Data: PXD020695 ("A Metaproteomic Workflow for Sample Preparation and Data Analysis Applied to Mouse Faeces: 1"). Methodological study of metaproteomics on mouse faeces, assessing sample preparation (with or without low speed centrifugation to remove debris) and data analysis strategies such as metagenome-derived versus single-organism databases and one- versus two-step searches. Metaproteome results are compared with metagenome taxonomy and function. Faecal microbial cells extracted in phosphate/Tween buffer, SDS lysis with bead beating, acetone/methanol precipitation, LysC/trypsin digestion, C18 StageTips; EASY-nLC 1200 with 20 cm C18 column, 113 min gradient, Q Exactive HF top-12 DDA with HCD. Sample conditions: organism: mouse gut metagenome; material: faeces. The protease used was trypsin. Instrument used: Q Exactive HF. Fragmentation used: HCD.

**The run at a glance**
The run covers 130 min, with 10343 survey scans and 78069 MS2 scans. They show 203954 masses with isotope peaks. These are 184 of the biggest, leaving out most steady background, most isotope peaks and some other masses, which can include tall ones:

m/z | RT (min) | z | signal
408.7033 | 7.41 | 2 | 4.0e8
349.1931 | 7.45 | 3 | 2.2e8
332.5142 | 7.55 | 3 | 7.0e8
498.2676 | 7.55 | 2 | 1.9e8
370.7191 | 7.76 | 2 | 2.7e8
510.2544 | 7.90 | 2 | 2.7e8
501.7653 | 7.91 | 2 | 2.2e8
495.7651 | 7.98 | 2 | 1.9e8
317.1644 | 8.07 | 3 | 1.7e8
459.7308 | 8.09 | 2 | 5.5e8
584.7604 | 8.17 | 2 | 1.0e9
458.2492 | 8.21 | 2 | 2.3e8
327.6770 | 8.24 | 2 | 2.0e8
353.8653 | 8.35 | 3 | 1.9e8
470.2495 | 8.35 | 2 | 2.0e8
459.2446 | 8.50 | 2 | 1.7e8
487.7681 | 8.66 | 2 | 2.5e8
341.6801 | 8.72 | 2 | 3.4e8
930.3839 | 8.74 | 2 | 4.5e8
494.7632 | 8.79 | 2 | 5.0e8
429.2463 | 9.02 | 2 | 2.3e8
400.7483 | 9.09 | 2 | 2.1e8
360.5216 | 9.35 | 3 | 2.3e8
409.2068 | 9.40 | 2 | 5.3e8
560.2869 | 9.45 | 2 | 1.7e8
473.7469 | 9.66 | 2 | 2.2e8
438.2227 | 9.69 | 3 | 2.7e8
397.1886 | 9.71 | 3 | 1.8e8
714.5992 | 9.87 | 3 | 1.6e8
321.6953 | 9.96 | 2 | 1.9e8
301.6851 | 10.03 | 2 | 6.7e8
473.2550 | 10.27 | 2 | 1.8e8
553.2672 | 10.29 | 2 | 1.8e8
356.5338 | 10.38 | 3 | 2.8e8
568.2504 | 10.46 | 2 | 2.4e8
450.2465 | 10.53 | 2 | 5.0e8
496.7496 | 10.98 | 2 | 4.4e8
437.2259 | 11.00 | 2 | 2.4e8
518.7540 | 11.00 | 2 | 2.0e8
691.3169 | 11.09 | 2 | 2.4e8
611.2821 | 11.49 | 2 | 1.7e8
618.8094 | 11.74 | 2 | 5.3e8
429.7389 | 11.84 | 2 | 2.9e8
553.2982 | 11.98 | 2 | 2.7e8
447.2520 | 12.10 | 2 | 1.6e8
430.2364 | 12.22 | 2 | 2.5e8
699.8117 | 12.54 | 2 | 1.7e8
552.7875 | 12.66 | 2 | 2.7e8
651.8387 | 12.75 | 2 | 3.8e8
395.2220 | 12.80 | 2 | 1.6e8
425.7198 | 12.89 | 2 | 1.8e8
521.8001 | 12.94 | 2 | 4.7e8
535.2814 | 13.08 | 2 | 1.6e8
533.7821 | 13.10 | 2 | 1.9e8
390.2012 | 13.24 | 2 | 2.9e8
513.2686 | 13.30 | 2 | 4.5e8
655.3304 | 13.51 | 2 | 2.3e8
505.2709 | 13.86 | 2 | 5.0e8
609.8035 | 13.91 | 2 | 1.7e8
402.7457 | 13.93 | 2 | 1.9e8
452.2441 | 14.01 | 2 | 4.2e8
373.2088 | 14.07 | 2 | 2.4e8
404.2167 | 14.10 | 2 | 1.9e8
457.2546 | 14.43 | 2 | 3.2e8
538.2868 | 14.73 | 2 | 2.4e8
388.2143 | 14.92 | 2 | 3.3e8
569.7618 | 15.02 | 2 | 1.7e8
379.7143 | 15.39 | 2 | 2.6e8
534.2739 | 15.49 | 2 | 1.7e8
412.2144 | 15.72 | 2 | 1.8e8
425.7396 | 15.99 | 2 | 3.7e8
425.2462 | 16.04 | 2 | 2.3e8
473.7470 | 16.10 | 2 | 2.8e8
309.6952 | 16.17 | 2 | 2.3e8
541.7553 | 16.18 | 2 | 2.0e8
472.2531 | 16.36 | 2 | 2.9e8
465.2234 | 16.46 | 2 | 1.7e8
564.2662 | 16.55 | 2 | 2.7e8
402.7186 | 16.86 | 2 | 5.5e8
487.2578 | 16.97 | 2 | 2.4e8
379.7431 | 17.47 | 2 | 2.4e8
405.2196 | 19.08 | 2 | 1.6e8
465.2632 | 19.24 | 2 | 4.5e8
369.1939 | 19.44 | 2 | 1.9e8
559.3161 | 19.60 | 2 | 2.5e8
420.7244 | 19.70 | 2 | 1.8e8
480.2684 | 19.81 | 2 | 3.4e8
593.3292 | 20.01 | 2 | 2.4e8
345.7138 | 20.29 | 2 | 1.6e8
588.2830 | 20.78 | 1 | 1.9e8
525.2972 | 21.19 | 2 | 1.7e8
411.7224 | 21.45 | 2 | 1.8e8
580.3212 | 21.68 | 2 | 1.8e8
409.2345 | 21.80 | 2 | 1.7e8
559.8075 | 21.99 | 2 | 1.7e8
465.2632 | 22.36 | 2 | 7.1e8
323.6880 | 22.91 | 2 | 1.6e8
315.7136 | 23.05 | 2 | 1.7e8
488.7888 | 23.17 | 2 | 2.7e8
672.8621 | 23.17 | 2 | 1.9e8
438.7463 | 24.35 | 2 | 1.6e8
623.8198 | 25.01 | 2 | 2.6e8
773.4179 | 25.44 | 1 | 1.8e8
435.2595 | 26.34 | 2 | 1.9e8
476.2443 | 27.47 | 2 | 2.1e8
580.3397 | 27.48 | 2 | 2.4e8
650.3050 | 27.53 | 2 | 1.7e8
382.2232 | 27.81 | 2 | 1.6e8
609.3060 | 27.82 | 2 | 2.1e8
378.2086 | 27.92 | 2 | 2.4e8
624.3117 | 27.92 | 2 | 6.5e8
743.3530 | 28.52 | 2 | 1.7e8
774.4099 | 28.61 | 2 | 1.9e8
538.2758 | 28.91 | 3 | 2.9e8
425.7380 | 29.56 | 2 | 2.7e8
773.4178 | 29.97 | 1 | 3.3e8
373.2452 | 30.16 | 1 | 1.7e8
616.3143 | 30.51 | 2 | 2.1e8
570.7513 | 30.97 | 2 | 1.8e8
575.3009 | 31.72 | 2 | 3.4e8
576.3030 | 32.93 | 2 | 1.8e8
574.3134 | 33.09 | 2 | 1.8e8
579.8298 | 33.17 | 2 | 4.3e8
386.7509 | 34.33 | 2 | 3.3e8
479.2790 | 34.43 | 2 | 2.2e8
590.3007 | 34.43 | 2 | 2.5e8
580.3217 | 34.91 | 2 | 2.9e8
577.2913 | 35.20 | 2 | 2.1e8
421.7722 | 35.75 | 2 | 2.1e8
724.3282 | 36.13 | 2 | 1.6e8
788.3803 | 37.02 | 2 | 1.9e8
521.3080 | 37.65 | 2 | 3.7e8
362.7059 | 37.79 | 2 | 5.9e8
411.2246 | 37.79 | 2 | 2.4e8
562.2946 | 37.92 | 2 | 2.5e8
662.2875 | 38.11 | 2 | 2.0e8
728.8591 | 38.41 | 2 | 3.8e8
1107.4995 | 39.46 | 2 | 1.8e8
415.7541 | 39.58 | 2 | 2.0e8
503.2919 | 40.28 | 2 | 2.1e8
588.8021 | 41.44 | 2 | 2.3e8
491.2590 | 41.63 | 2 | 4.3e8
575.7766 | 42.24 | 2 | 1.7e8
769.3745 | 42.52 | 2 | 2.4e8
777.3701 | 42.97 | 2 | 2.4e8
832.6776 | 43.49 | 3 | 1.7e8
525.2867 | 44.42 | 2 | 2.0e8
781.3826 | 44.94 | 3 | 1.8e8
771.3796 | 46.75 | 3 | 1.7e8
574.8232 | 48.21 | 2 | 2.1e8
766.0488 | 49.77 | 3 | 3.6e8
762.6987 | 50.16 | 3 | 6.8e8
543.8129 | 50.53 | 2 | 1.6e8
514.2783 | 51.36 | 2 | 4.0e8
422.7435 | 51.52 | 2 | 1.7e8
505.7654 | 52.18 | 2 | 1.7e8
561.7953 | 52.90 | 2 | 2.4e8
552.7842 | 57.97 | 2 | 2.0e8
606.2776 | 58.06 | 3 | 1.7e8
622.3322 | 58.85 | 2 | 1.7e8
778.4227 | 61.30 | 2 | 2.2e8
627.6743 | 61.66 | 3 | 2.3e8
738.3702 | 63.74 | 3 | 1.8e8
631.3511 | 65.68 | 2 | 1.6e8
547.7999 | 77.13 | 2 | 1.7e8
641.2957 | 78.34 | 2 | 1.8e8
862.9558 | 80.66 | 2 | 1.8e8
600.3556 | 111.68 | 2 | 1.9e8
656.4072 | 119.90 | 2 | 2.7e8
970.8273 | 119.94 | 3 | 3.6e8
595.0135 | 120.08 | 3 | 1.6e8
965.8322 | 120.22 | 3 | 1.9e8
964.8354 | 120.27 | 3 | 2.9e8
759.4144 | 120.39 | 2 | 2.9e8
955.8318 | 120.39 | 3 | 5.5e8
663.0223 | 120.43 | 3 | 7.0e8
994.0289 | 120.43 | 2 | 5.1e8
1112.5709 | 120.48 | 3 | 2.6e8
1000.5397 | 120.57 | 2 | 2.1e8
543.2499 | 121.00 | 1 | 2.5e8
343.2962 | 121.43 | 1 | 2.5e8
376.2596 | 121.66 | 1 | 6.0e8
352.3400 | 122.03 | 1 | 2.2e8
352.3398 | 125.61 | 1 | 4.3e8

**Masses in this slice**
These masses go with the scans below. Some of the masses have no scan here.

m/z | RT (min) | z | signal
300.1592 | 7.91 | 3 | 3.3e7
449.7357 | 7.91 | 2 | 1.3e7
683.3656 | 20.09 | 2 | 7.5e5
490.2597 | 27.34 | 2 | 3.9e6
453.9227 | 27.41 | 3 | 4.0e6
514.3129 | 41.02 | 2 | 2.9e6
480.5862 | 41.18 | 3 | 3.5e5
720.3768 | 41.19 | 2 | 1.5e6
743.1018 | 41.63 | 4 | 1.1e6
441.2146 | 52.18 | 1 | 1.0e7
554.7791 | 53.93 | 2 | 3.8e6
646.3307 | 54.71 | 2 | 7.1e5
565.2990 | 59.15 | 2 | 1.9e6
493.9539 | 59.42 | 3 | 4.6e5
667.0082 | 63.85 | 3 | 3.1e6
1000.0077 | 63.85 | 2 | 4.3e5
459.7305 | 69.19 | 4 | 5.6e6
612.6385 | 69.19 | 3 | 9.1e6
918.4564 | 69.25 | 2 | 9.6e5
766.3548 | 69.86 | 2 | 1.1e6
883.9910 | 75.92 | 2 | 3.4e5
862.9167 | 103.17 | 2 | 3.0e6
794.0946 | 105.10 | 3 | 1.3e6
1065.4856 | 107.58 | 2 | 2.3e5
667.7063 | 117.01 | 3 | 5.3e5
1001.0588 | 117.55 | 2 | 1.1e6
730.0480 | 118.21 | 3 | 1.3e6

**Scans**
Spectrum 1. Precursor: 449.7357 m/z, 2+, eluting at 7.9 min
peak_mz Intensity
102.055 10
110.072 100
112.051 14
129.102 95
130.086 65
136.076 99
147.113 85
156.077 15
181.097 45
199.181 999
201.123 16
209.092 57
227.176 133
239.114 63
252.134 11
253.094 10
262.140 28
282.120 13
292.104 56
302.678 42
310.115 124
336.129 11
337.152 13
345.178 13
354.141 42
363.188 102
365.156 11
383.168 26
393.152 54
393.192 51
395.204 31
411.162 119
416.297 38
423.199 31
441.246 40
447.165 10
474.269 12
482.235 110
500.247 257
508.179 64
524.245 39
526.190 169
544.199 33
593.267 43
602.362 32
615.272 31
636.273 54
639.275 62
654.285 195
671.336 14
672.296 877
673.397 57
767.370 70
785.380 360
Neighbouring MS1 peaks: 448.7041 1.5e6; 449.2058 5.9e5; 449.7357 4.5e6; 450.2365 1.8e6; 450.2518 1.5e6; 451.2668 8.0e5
Identified fragments: 110.072 [imm H], 129.102 [y(1)-H2O], 130.086 [y(1)-NH3], 147.113 [y(1)], 199.181 [a(2)], 227.176 [b(2)], 239.114 [int HT], 253.094 [int DH], 262.140 [y(2)], 310.115 [int GDH], 336.129 [int DHT-H2O], 345.178 [y(3)-H2O], 354.141 [int DHT], 363.188 [y(3)], 393.192 [y(7)++], 411.162 [int GDHT], 423.199 [int IGDH], 482.235 [y(4)-H2O], 500.247 [y(4)], 615.272 [y(5)], 654.285 [y(6)-H2O], 672.296 [y(6)], 767.370 [y(7)-H2O], 785.380 [y(7)]
What it could be: {"IIGDHTDK": "99%"}

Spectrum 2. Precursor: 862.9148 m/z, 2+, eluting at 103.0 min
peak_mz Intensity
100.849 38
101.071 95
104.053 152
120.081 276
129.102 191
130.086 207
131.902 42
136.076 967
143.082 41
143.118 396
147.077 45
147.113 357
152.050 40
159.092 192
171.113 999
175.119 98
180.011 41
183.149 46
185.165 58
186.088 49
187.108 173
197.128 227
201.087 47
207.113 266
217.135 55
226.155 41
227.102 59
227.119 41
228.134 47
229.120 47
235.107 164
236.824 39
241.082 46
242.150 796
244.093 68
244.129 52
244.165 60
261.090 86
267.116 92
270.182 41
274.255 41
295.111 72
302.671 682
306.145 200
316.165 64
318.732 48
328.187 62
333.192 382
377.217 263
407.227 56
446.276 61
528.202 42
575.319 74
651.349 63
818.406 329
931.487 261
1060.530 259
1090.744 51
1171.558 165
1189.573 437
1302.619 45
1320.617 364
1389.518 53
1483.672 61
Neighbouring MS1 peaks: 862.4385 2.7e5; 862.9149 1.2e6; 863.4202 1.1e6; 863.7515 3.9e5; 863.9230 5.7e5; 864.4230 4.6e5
Identified fragments: nothing assigned
What it could be: not identified

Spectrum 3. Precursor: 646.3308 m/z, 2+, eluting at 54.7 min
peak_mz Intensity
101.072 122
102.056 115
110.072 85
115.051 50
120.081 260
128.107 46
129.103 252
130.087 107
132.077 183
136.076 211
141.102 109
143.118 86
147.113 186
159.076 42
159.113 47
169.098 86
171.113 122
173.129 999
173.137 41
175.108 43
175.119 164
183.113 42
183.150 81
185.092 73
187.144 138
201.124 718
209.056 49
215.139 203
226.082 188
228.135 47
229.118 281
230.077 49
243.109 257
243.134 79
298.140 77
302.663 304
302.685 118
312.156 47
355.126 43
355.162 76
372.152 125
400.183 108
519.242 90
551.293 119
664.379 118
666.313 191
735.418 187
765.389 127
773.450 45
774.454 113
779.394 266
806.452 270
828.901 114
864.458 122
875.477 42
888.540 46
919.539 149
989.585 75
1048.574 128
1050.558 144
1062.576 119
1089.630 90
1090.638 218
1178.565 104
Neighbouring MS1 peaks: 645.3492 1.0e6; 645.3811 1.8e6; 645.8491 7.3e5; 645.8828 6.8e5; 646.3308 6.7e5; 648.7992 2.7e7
Identified fragments: 102.056 [imm E], 120.081 [imm F], 129.103 [y(1)-H2O], 130.087 [y(1)-NH3], 143.118 [a(2)], 147.113 [y(1)], 171.113 [b(2)], 400.183 [b(4)], 519.242 [y(4)], 666.313 [y(5)], 779.394 [y(6)], 1178.565 [y(10)]
What it could be: {"IGNDILFNEEK": "99%"}

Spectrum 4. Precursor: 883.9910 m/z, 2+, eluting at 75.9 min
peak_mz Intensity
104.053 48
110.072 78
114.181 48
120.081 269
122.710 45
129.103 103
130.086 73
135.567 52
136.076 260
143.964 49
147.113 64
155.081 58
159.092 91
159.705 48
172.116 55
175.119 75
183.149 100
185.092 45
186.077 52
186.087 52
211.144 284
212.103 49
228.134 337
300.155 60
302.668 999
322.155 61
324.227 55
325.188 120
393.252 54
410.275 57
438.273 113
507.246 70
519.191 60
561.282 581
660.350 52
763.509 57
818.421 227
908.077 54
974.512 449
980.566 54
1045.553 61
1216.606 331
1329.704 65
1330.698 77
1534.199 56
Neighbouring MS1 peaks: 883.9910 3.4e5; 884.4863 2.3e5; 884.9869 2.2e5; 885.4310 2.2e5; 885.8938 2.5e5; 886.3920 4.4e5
Identified fragments: 104.053 [imm M], 175.119 [y(1)], 183.149 [int PL-CO], 186.087 [int NA], 211.144 [int PL], 212.103 [int NP], 228.134 [b(2)], 324.227 [int PLI], 325.188 [b(3)], 410.275 [a(4)], 438.273 [b(4)], 561.282 [y(5)], 660.350 [y(6)], 818.421 [y(8)], 974.512 [y(10)], 1045.553 [y(11)], 1216.606 [y(13)], 1329.704 [y(14)], 1330.698 [y(14) iso1]
What it could be: {"INPLIGNAGVSAVPMSAR": "90%"}

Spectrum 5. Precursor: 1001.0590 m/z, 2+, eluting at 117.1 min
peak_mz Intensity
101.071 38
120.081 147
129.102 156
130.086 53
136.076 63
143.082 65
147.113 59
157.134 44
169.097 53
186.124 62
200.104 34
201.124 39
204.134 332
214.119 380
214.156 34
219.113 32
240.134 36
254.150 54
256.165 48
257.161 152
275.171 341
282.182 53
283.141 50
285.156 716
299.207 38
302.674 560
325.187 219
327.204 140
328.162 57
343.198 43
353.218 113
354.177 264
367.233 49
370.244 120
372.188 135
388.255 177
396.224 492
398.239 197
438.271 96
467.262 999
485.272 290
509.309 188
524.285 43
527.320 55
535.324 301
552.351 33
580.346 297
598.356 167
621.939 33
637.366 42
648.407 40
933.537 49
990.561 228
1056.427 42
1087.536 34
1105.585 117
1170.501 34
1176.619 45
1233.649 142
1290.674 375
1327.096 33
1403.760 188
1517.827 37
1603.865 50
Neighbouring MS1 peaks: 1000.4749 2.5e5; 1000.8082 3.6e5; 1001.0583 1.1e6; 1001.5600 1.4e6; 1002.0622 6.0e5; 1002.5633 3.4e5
Identified fragments: 120.081 [imm F], 129.102 [y(1)-H2O], 130.086 [y(1)-NH3], 143.082 [b(2)], 147.113 [y(1)], 186.124 [a(3)], 201.124 [int IS], 204.134 [y(2)], 214.119 [b(3)], 256.165 [int AAI], 257.161 [y(3)-H2O], 275.171 [y(3)], 285.156 [b(4)], 327.204 [int AAAI], 343.198 [int AAIS], 370.244 [y(4)-H2O], 388.255 [y(4)], 398.239 [b(5)], 467.262 [b(6)-H2O], 485.272 [b(6)], 535.324 [y(5)], 580.346 [b(7)-H2O], 598.356 [b(7)], 648.407 [y(6)], 933.537 [y(9)], 990.561 [y(10)], 1105.585 [y(11)], 1176.619 [y(12)], 1233.649 [y(13)], 1290.674 [y(14)], 1403.760 [y(15)], 1603.865 [y(17)]
What it could be: {"AAAAISIIGGADGPTSIFLAGK": "99%"}

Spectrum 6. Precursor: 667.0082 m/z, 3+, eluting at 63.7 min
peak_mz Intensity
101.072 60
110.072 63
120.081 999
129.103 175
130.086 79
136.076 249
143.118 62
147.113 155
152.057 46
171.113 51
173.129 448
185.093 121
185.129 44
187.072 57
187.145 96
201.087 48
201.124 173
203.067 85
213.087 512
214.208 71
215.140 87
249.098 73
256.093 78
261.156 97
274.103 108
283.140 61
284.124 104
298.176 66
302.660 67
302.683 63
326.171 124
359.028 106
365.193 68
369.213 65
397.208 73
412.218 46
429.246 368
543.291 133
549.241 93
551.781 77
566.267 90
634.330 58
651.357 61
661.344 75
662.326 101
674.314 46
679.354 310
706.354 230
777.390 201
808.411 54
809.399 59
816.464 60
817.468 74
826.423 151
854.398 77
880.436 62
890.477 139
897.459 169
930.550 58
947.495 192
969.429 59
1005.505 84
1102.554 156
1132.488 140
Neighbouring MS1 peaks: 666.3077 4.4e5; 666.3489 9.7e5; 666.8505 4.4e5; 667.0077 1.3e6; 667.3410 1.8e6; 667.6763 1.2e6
Identified fragments: 101.072 [a(1)], 110.072 [imm H], 120.081 [imm F], 129.103 [y(1)-H2O], 130.086 [y(1)-NH3], 136.076 [imm Y], 143.118 [int GI-CO], 147.113 [y(1)], 171.113 [int GI], 185.093 [int PD-CO], 185.129 [int IA], 213.087 [int PD], 249.098 [b(2)-NH3], 261.156 [y(2)], 283.140 [int NPA], 284.124 [int APD], 326.171 [int PDI], 365.193 [b(3)], 397.208 [int APDI], 412.218 [y(4)-NH3], 429.246 [y(4)], 543.291 [y(5)], 549.241 [b(6)-NH3], 551.781 [y(10)++], 566.267 [b(6)], 651.357 [a(7)], 661.344 [b(7)-H2O], 662.326 [b(7)-NH3], 674.314 [int PDIAYN], 679.354 [b(7)], 706.354 [y(6)], 777.390 [y(7)], 808.411 [b(8)-H2O], 809.399 [b(8)-NH3], 826.423 [b(8)], 880.436 [b(9)-NH3], 890.477 [y(8)], 897.459 [b(9)], 1005.505 [y(9)], 1102.554 [y(10)]
What it could be: {"QHVSGGIFAPDIAYNPANK": "99%"}

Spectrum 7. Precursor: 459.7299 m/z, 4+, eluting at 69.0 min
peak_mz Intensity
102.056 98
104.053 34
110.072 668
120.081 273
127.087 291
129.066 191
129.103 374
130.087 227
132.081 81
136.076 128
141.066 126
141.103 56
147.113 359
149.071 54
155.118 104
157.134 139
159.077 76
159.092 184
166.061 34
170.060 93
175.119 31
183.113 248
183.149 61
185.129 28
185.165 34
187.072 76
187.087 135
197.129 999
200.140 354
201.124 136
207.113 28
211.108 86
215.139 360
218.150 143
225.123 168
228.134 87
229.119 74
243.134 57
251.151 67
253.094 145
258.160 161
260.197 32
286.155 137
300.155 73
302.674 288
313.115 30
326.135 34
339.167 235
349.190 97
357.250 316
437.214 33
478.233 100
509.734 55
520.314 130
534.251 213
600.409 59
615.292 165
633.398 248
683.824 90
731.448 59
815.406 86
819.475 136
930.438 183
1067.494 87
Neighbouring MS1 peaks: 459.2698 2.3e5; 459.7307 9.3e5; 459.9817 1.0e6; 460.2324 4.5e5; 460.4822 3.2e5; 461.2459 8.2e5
Identified fragments: 102.056 [a(1)], 104.053 [imm M], 110.072 [imm H], 129.103 [y(1)-H2O], 130.087 [y(1)-NH3], 147.113 [y(1)], 200.140 [y(2)-H2O], 201.124 [y(2)-NH3], 215.139 [a(2)], 218.150 [y(2)], 225.123 [b(2)-H2O], 243.134 [b(2)], 300.155 [int LDA], 339.167 [b(3)-H2O], 349.190 [y(3)], 437.214 [int DAIH], 478.233 [y(4)], 534.251 [y(9)++], 615.292 [y(5)], 683.824 [y(12)++], 815.406 [y(7)], 930.438 [y(8)], 1067.494 [y(9)]
What it could be: {"ELNLDAIHDTVHEMAK": "99%"}

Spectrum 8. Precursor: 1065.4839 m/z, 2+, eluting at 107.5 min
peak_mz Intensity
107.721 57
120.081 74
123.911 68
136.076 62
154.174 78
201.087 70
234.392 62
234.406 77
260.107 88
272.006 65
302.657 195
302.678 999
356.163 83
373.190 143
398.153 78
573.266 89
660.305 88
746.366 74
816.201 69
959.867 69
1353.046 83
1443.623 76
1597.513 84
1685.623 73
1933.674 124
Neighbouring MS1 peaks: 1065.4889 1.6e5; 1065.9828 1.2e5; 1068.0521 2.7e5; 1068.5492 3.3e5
Identified fragments: 136.076 [imm Y], 260.107 [b(2)], 356.163 [b(3)-NH3], 373.190 [b(3)], 573.266 [b(5)], 746.366 [y(6)], 1443.623 [y(12)]
What it could be: {"QMLAEISSMYNDLENDQK picked at isotope +1": "90%"}

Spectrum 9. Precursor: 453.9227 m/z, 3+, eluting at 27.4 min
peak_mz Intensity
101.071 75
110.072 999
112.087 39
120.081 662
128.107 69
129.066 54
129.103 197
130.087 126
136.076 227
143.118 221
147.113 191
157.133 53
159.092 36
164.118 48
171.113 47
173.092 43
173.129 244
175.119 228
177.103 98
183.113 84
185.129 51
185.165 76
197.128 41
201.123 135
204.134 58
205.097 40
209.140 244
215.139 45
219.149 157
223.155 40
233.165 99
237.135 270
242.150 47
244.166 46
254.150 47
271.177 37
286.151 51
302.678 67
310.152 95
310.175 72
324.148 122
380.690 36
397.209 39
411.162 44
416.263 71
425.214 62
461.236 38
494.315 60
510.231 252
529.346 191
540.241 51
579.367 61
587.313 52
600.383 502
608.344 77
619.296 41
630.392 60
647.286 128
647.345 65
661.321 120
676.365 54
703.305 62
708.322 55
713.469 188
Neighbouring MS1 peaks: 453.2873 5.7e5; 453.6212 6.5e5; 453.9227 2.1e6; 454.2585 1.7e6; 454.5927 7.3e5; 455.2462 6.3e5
Identified fragments: 101.071 [imm Q], 110.072 [imm H], 112.087 [imm R-NH3], 157.133 [int LA-CO], 173.129 [int VT-CO], 175.119 [y(1)], 183.113 [int VT-H2O], 185.129 [int LA], 201.123 [int VT], 209.140 [a(2)], 237.135 [b(2)], 242.150 [int LQ], 286.151 [y(2)-NH3], 324.148 [b(6)++], 380.690 [b(7)++], 411.162 [int TGDH], 416.263 [y(3)], 510.231 [b(5)], 529.346 [y(4)], 600.383 [y(5)], 619.296 [a(6)], 647.286 [b(6)], 713.469 [y(6)]
What it could be: {"HVTGDHLALLQR": "99%"}

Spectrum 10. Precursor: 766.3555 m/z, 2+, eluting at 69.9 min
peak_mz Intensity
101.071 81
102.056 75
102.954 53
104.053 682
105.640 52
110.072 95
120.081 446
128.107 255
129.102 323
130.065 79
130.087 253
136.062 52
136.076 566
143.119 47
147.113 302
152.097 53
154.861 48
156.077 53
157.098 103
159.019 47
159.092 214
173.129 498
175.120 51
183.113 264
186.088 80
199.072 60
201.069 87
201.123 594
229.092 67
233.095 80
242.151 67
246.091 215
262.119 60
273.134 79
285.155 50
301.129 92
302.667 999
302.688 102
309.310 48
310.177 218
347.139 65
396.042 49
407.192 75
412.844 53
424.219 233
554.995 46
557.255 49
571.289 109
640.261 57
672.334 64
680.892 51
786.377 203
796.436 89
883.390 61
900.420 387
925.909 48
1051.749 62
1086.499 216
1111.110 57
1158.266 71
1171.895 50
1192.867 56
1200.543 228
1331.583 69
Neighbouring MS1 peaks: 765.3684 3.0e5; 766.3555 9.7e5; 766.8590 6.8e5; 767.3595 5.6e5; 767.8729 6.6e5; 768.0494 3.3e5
Identified fragments: 104.053 [imm M], 120.081 [imm F], 129.102 [y(1)-H2O], 130.087 [y(1)-NH3], 136.076 [imm Y], 147.113 [y(1)], 159.092 [imm W], 173.129 [a(2)], 183.113 [b(2)-H2O], 201.123 [b(2)], 229.092 [int NN], 233.095 [int TM], 246.091 [int MN], 262.119 [int FN], 273.134 [int NW-CO], 301.129 [int NW], 310.177 [y(2)], 347.139 [int TMN], 407.192 [y(3)-NH3], 424.219 [y(3)], 571.289 [y(4)], 672.334 [y(5)], 786.377 [y(6)], 883.390 [y(7)-NH3], 900.420 [y(7)], 1086.499 [y(8)], 1200.543 [y(9)], 1331.583 [y(10)]
What it could be: {"VTMNWNNTFNYK": "99%"}

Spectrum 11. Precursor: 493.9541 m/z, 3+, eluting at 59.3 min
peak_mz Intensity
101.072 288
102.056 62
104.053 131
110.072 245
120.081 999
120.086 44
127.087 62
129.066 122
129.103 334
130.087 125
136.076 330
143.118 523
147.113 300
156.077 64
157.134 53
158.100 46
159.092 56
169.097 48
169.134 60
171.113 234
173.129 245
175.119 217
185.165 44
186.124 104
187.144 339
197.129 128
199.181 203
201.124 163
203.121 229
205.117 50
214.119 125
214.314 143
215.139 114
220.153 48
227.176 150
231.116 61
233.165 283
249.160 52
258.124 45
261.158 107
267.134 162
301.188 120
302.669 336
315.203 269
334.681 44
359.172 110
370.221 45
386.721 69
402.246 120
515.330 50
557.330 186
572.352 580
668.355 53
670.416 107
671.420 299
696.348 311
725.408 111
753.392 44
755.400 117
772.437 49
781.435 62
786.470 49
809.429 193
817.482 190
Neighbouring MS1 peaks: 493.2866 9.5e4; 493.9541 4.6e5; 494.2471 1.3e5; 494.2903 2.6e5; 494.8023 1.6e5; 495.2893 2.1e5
Identified fragments: 101.072 [imm Q], 136.076 [imm Y], 175.119 [y(1)], 186.124 [a(2)], 214.119 [b(2)], 370.221 [b(3)], 402.246 [y(3)], 515.330 [y(4)], 572.352 [y(5)], 668.355 [a(5)], 671.420 [y(6)], 696.348 [b(5)], 781.435 [a(6)], 809.429 [b(6)]
What it could be: {"VNRYYIVGLQVR": "99%"}

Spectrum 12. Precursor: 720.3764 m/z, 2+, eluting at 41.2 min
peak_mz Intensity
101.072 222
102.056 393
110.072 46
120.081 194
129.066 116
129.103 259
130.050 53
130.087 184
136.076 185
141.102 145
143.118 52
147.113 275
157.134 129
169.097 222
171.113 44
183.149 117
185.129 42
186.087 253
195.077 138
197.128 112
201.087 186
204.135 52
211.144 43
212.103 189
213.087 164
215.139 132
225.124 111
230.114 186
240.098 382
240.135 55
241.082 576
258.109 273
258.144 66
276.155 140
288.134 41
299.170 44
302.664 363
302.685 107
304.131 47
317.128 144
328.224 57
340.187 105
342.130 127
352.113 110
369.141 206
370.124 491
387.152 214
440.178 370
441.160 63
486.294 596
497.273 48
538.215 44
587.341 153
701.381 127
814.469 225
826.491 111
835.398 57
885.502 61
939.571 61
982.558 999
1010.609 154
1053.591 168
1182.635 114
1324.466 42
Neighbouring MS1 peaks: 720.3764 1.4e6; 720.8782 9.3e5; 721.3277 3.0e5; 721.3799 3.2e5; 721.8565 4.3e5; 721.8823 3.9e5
Identified fragments: 101.072 [a(1)], 102.056 [imm E], 129.103 [y(1)-H2O], 130.087 [y(1)-NH3], 141.102 [int AP-CO], 147.113 [y(1)], 157.134 [int AL-CO], 169.097 [int AP], 183.149 [int PL-CO], 185.129 [int AL], 201.087 [int EA], 211.144 [int PL], 230.114 [a(2)], 240.098 [b(2)-H2O], 240.135 [int APA], 241.082 [b(2)-NH3], 258.109 [b(2)], 258.144 [y(2)-H2O], 276.155 [y(2)], 299.170 [int ALN], 340.187 [int PLE], 369.141 [b(3)-H2O], 370.124 [b(3)-NH3], 387.152 [b(3)], 440.178 [b(4)-H2O], 441.160 [b(4)-NH3], 486.294 [y(4)], 497.273 [int PALNT], 538.215 [b(5)-NH3], 587.341 [y(5)], 701.381 [y(6)], 814.469 [y(7)], 835.398 [b(8)-H2O], 885.502 [y(8)], 982.558 [y(9)], 1053.591 [y(10)], 1182.635 [y(11)]
What it could be: {"QEEAPALNTPLEK": "99%"}

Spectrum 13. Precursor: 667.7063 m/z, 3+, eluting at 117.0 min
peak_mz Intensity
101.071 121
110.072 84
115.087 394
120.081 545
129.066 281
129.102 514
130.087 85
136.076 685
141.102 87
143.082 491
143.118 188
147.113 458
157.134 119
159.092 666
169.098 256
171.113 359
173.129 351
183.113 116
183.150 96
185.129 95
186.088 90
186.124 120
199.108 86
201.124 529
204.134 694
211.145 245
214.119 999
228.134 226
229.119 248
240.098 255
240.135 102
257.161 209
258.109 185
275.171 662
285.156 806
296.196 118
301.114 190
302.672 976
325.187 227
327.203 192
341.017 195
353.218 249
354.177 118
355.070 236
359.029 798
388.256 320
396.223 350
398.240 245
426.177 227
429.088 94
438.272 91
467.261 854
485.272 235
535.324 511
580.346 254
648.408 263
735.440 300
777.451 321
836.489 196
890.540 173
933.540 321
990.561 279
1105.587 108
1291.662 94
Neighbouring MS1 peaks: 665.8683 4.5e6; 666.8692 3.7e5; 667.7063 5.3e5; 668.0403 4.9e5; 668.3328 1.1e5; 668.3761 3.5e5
Same neutral mass as scan 5, in a different charge state and at about the same time. Shared peaks include that scan's y(2), y(3), y(4), y(5), y(6), y(9), y(10) and y(11).
Identified fragments: 101.071 [int GA-CO], 115.087 [a(2)], 120.081 [imm F], 129.066 [int GA], 129.102 [y(1)-H2O], 130.087 [y(1)-NH3], 143.082 [b(2)], 143.118 [int IG-CO], 147.113 [y(1)], 157.134 [int AI-CO], 171.113 [int IG], 173.129 [int IS-CO], 183.113 [int IS-H2O], 185.129 [int AI], 186.088 [int GGA], 186.124 [a(3)], 199.108 [int PT], 201.124 [int IS], 204.134 [y(2)], 214.119 [b(3)], 228.134 [int IGG], 257.161 [y(3)-H2O], 275.171 [y(3)], 285.156 [b(4)], 301.114 [int GGAD], 327.203 [int AAAI], 388.256 [y(4)], 398.240 [b(5)], 467.261 [b(6)-H2O], 485.272 [b(6)], 535.324 [y(5)], 580.346 [b(7)-H2O], 648.408 [y(6)], 735.440 [y(7)], 836.489 [y(8)], 933.540 [y(9)], 990.561 [y(10)], 1105.587 [y(11)]
What it could be: {"AAAAISIIGGADGPTSIFLAGK": "99%"}

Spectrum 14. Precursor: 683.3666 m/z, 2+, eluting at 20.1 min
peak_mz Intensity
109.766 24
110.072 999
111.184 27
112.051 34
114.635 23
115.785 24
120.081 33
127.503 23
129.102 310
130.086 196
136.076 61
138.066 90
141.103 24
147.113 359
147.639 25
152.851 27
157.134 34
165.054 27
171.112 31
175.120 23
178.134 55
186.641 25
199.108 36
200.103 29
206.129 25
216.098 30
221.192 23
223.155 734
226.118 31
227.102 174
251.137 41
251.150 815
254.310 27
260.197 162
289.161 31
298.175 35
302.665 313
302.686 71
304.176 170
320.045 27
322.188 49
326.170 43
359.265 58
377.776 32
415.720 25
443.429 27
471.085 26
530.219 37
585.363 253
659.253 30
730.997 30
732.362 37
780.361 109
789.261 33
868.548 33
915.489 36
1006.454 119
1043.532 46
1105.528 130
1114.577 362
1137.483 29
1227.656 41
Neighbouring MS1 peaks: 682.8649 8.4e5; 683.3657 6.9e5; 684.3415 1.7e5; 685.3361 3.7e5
Identified fragments: 110.072 [imm H], 129.102 [y(1)-H2O], 130.086 [y(1)-NH3], 147.113 [y(1)], 171.112 [int TP-CO], 199.108 [int TP], 216.098 [int NT], 223.155 [a(2)], 227.102 [int PE], 251.150 [b(2)], 260.197 [y(2)], 304.176 [b(3)-H2O], 322.188 [b(3)], 326.170 [int PEV], 359.265 [y(3)], 585.363 [y(5)], 780.361 [b(7)], 1006.454 [b(9)], 1043.532 [y(9)], 1105.528 [b(10)], 1114.577 [y(10)], 1227.656 [y(11)]
What it could be: {"HLAENNTPEVLK picked at isotope +1": "99%"}

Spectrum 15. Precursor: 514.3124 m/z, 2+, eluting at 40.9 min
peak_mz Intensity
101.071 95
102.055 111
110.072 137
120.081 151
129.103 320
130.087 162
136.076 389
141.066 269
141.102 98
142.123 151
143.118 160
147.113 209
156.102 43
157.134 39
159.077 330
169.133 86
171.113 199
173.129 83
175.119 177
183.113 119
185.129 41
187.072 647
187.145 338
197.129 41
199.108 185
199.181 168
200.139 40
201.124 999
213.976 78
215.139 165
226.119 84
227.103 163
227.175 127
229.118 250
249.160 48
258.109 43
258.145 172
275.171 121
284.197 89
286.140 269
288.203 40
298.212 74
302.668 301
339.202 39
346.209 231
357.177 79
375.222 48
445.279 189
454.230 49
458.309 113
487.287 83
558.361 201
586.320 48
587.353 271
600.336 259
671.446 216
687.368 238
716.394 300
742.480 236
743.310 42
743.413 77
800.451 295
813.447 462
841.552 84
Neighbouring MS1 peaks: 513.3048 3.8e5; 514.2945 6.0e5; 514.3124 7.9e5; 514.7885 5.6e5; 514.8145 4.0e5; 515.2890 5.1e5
Identified fragments: 101.071 [imm Q], 102.055 [imm E], 129.103 [y(1)-H2O], 130.087 [y(1)-NH3], 147.113 [y(1)], 159.077 [a(2)], 187.072 [b(2)], 258.145 [a(3)], 275.171 [y(2)], 284.197 [int VAL], 286.140 [b(3)], 298.212 [int ALI], 346.209 [y(3)], 357.177 [b(4)], 445.279 [y(4)], 558.361 [y(5)], 671.446 [y(6)], 742.480 [y(7)], 841.552 [y(8)]
What it could be: {"GEVALIVAQK": "99%"}

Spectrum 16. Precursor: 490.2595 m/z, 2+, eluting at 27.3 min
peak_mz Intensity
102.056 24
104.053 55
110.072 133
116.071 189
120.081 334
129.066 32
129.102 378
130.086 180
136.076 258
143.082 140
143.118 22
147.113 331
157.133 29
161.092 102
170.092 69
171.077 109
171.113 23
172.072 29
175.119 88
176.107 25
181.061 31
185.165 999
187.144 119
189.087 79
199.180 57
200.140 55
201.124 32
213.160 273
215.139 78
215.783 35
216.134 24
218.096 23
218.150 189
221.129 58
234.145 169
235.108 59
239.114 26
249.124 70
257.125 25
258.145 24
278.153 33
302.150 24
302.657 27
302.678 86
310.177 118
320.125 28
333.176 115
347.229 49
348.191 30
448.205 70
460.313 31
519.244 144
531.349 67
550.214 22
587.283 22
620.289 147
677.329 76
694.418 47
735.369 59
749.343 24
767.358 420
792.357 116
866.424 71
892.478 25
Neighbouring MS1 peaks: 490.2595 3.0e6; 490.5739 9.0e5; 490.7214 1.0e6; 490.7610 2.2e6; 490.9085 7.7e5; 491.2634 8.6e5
Identified fragments: 120.081 [imm F], 129.102 [y(1)-H2O], 130.086 [y(1)-NH3], 147.113 [y(1)], 185.165 [a(2)], 200.140 [y(2)-H2O], 201.124 [y(2)-NH3], 213.160 [b(2)], 218.150 [y(2)], 221.129 [int FT-CO], 249.124 [int FT], 333.176 [y(3)], 348.191 [int VFT], 448.205 [y(4)], 519.244 [y(5)], 620.289 [y(6)], 749.343 [y(7)-H2O], 767.358 [y(7)], 866.424 [y(8)]
What it could be: {"IVFTADDAK": "99%"}

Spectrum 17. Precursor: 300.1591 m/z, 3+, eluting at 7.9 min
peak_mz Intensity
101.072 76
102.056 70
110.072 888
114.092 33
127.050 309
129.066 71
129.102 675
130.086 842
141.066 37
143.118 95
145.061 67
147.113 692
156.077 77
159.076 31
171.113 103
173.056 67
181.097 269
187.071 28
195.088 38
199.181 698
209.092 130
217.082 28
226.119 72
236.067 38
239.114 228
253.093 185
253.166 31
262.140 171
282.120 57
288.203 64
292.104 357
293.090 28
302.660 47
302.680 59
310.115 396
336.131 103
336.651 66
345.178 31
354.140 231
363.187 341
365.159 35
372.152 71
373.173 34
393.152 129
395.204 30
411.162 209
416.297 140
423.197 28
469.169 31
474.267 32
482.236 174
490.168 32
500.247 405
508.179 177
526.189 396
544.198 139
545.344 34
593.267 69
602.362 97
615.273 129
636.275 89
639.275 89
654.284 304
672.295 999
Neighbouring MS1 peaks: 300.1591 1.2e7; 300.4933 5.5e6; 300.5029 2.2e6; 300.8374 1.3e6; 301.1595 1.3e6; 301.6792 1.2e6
Same neutral mass as scan 1, at another charge and at about the same time. Shared peaks include that scan's y(1), y(2), y(3), y(4), y(5) and y(6).
Identified fragments: 110.072 [imm H], 129.102 [y(1)-H2O], 130.086 [y(1)-NH3], 143.118 [int IG-CO], 145.061 [int GD-CO], 147.113 [y(1)], 171.113 [int IG], 173.056 [int GD], 199.181 [a(2)], 217.082 [int TD], 239.114 [int HT], 253.093 [int DH], 262.140 [y(2)], 310.115 [int GDH], 336.131 [int DHT-H2O], 336.651 [y(6)++], 345.178 [y(3)-H2O], 354.140 [int DHT], 363.187 [y(3)], 411.162 [int GDHT], 423.197 [int IGDH], 469.169 [int DHTD], 482.236 [y(4)-H2O], 500.247 [y(4)], 615.273 [y(5)], 654.284 [y(6)-H2O], 672.295 [y(6)]
What it could be: {"IIGDHTDK": "99%"}

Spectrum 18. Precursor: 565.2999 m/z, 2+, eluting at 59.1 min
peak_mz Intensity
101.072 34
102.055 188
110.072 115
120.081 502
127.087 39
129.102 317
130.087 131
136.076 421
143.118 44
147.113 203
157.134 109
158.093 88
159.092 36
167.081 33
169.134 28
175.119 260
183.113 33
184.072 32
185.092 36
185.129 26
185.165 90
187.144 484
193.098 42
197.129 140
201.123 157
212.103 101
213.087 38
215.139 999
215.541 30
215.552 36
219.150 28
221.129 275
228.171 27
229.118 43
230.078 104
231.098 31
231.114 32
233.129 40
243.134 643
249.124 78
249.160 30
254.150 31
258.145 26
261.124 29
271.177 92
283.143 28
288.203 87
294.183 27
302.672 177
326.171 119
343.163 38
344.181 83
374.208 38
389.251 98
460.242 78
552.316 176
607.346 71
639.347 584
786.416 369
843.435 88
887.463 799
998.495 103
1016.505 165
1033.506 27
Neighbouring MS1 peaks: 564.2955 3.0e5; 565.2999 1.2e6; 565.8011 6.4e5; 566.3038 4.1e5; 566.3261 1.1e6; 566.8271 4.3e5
Identified fragments: 102.055 [imm E], 120.081 [imm F], 136.076 [imm Y], 158.093 [y(1)-NH3], 175.119 [y(1)], 213.087 [int ET-H2O], 215.139 [a(2)], 221.129 [int TF-CO], 231.098 [int ET], 231.114 [int TF-H2O], 243.134 [b(2)], 249.124 [int TF], 271.177 [y(2)-NH3], 288.203 [y(2)], 326.171 [b(3)-H2O], 344.181 [b(3)], 389.251 [y(3)], 552.316 [y(4)], 639.347 [y(5)], 786.416 [y(6)], 887.463 [y(7)], 998.495 [y(8)-H2O], 1016.505 [y(8)]
What it could be: {"LETFSYTLR": "99%"}

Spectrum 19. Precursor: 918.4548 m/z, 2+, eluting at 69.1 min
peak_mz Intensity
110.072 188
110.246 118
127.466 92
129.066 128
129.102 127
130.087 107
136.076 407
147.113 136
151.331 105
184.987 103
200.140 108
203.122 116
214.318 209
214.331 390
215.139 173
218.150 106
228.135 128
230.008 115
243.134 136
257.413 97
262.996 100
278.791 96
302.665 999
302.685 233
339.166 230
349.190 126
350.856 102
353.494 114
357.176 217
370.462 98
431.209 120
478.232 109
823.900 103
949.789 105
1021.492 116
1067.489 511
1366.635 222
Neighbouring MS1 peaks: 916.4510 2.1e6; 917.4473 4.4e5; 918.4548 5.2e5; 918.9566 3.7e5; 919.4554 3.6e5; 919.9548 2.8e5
Same neutral mass as scan 7, in a different charge state and at about the same time. Recurring here: scan 7's b(2), y(1), y(2), y(3), y(4) and y(9).
Identified fragments: 110.072 [imm H], 129.102 [y(1)-H2O], 130.087 [y(1)-NH3], 147.113 [y(1)], 200.140 [y(2)-H2O], 215.139 [a(2)], 218.150 [y(2)], 243.134 [b(2)], 339.166 [b(3)-H2O], 349.190 [y(3)], 357.176 [b(3)], 478.232 [y(4)], 1021.492 [b(9)], 1067.489 [y(9)], 1366.635 [y(12)]
What it could be: {"ELNLDAIHDTVHEMAK": "99%"}

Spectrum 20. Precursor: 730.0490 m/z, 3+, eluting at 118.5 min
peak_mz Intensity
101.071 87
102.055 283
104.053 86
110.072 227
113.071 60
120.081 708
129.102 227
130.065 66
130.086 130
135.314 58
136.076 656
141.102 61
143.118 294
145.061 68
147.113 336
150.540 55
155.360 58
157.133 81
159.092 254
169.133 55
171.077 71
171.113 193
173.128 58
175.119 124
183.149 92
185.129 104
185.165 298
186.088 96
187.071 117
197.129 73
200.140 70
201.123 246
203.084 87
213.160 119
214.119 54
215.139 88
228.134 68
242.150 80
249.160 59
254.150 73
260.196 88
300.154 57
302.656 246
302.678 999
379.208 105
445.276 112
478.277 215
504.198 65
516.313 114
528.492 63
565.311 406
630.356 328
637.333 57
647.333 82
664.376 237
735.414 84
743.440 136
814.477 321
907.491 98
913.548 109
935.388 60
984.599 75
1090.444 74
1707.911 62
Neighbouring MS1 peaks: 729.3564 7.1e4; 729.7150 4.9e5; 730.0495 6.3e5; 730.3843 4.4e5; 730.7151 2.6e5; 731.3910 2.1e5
Identified fragments: 101.071 [imm Q], 102.055 [imm E], 129.102 [y(1)-H2O], 130.086 [y(1)-NH3], 145.061 [b(2)], 147.113 [y(1)], 260.196 [y(2)], 445.276 [y(4)], 504.198 [b(5)], 516.313 [y(5)], 630.356 [y(6)], 743.440 [y(7)], 814.477 [y(8)], 913.548 [y(9)], 1090.444 [b(11)]
What it could be: {"SGETEDATIADIAVALNAGQIK picked at isotope +1": "99%"}

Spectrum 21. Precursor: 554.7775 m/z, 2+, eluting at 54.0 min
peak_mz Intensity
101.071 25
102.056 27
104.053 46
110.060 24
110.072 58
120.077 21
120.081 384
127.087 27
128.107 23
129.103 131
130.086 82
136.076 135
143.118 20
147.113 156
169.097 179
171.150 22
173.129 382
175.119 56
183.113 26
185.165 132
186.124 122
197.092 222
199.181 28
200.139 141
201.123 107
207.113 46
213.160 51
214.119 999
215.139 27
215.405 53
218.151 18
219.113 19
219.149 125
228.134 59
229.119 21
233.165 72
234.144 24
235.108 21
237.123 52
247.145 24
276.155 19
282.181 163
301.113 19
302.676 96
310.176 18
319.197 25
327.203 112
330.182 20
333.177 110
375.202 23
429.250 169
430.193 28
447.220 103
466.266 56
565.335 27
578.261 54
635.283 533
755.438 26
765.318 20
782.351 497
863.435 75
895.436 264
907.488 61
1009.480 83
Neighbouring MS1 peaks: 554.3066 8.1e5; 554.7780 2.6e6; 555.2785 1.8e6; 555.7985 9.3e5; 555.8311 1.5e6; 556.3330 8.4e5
Identified fragments: 102.056 [imm E], 104.053 [imm M], 120.081 [imm F], 129.103 [y(1)-H2O], 130.086 [y(1)-NH3], 147.113 [y(1)], 186.124 [a(2)], 197.092 [b(2)-NH3], 200.139 [int NL-CO], 214.119 [b(2)], 228.134 [int NL], 276.155 [y(2)], 301.113 [int NGE], 310.176 [b(3)-NH3], 327.203 [b(3)], 333.177 [y(3)], 375.202 [int NLF], 430.193 [y(4)-NH3], 447.220 [y(4)], 578.261 [y(5)], 635.283 [y(6)], 765.318 [y(7)-NH3], 782.351 [y(7)], 895.436 [y(8)], 1009.480 [y(9)]
What it could be: {"VNLFGMNGEK": "99%"}

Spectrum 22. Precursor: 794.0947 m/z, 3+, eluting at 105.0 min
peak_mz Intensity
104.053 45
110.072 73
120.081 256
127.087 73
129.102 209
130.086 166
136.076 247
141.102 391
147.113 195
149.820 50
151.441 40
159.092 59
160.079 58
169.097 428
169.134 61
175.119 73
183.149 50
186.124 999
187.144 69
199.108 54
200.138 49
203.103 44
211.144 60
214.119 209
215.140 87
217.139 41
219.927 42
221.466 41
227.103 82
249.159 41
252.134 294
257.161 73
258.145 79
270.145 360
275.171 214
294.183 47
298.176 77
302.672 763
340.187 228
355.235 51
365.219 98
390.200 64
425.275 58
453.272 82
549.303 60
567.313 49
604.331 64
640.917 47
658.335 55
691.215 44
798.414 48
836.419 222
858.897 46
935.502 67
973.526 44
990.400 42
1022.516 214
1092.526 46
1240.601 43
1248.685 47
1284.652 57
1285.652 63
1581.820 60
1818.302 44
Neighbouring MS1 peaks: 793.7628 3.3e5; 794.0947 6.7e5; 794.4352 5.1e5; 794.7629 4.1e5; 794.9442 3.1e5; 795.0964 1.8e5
Identified fragments: 110.072 [imm H], 120.081 [imm F], 129.102 [y(1)-H2O], 130.086 [y(1)-NH3], 141.102 [int PA-CO], 147.113 [y(1)], 169.097 [int PA], 183.149 [int PL-CO], 186.124 [a(2)], 187.144 [int TI-CO], 199.108 [int TP], 203.103 [int TT], 211.144 [int PL], 214.119 [b(2)], 215.140 [int TI], 252.134 [int PAT-H2O], 257.161 [y(2)-H2O], 258.145 [y(2)-NH3], 270.145 [int PAT], 275.171 [y(2)], 298.176 [int PLS], 302.672 [y(5)++], 390.200 [y(3)], 604.331 [y(5)], 658.335 [y(6)-NH3], 935.502 [y(8)], 1284.652 [y(11)], 1285.652 [y(11) iso1], 1581.820 [y(14)]
What it could be: {"NVPATITTPLSPDHLFATIDQK picked at isotope +1": "90%"}

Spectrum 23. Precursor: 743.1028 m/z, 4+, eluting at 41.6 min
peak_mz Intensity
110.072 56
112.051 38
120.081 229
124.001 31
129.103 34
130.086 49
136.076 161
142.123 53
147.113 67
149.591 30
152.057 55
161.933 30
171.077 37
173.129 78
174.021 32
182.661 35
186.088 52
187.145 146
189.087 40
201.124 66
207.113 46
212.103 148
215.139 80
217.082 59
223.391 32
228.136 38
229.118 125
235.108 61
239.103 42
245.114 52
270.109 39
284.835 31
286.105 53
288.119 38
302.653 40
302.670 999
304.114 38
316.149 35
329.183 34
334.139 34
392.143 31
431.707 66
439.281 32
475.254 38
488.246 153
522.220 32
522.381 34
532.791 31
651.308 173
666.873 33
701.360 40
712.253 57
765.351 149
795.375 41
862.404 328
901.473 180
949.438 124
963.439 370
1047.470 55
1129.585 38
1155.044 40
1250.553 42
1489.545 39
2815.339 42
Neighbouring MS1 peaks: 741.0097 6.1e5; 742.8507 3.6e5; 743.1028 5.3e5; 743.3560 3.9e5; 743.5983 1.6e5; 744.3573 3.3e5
Identified fragments: 110.072 [imm H], 136.076 [imm Y], 187.145 [a(2)], 215.139 [b(2)], 228.136 [int AGV], 245.114 [y(2)], 286.105 [int SES-H2O], 304.114 [int SES], 316.149 [int DVT], 329.183 [b(3)], 431.707 [y(7)++], 488.246 [y(4)], 651.308 [y(5)], 765.351 [y(6)], 795.375 [b(15)++], 862.404 [y(7)], 949.438 [y(8)]
What it could be: {"ITNAGVMESHPHDVTITSESPNYSRPE picked at isotope +1": "90%"}

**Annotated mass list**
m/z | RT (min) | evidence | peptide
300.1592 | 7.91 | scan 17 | IIGDHTDK
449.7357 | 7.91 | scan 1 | IIGDHTDK
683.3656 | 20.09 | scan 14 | HLAENNTPEVLK picked at isotope +1
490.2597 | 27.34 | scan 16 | IVFTADDAK
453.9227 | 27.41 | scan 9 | HVTGDHLALLQR
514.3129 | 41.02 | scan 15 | GEVALIVAQK
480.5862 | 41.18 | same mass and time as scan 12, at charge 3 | QEEAPALNTPLEK
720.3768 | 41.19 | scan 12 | QEEAPALNTPLEK
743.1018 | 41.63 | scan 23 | ITNAGVMESHPHDVTITSESPNYSRPE picked at isotope +1
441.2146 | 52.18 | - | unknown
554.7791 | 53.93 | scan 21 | VNLFGMNGEK
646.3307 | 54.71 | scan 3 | IGNDILFNEEK
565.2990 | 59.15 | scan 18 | LETFSYTLR
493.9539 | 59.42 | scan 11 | VNRYYIVGLQVR
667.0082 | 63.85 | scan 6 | QHVSGGIFAPDIAYNPANK
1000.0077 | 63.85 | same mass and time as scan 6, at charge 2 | QHVSGGIFAPDIAYNPANK
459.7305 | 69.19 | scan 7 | ELNLDAIHDTVHEMAK
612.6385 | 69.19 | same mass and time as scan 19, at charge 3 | ELNLDAIHDTVHEMAK
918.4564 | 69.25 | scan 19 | ELNLDAIHDTVHEMAK
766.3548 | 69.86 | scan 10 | VTMNWNNTFNYK
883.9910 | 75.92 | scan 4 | INPLIGNAGVSAVPMSAR
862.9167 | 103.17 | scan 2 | unknown
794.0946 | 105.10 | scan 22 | NVPATITTPLSPDHLFATIDQK picked at isotope +1
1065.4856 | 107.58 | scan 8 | QMLAEISSMYNDLENDQK picked at isotope +1
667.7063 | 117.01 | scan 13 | AAAAISIIGGADGPTSIFLAGK
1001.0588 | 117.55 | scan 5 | AAAAISIIGGADGPTSIFLAGK
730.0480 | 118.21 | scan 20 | SGETEDATIADIAVALNAGQIK picked at isotope +1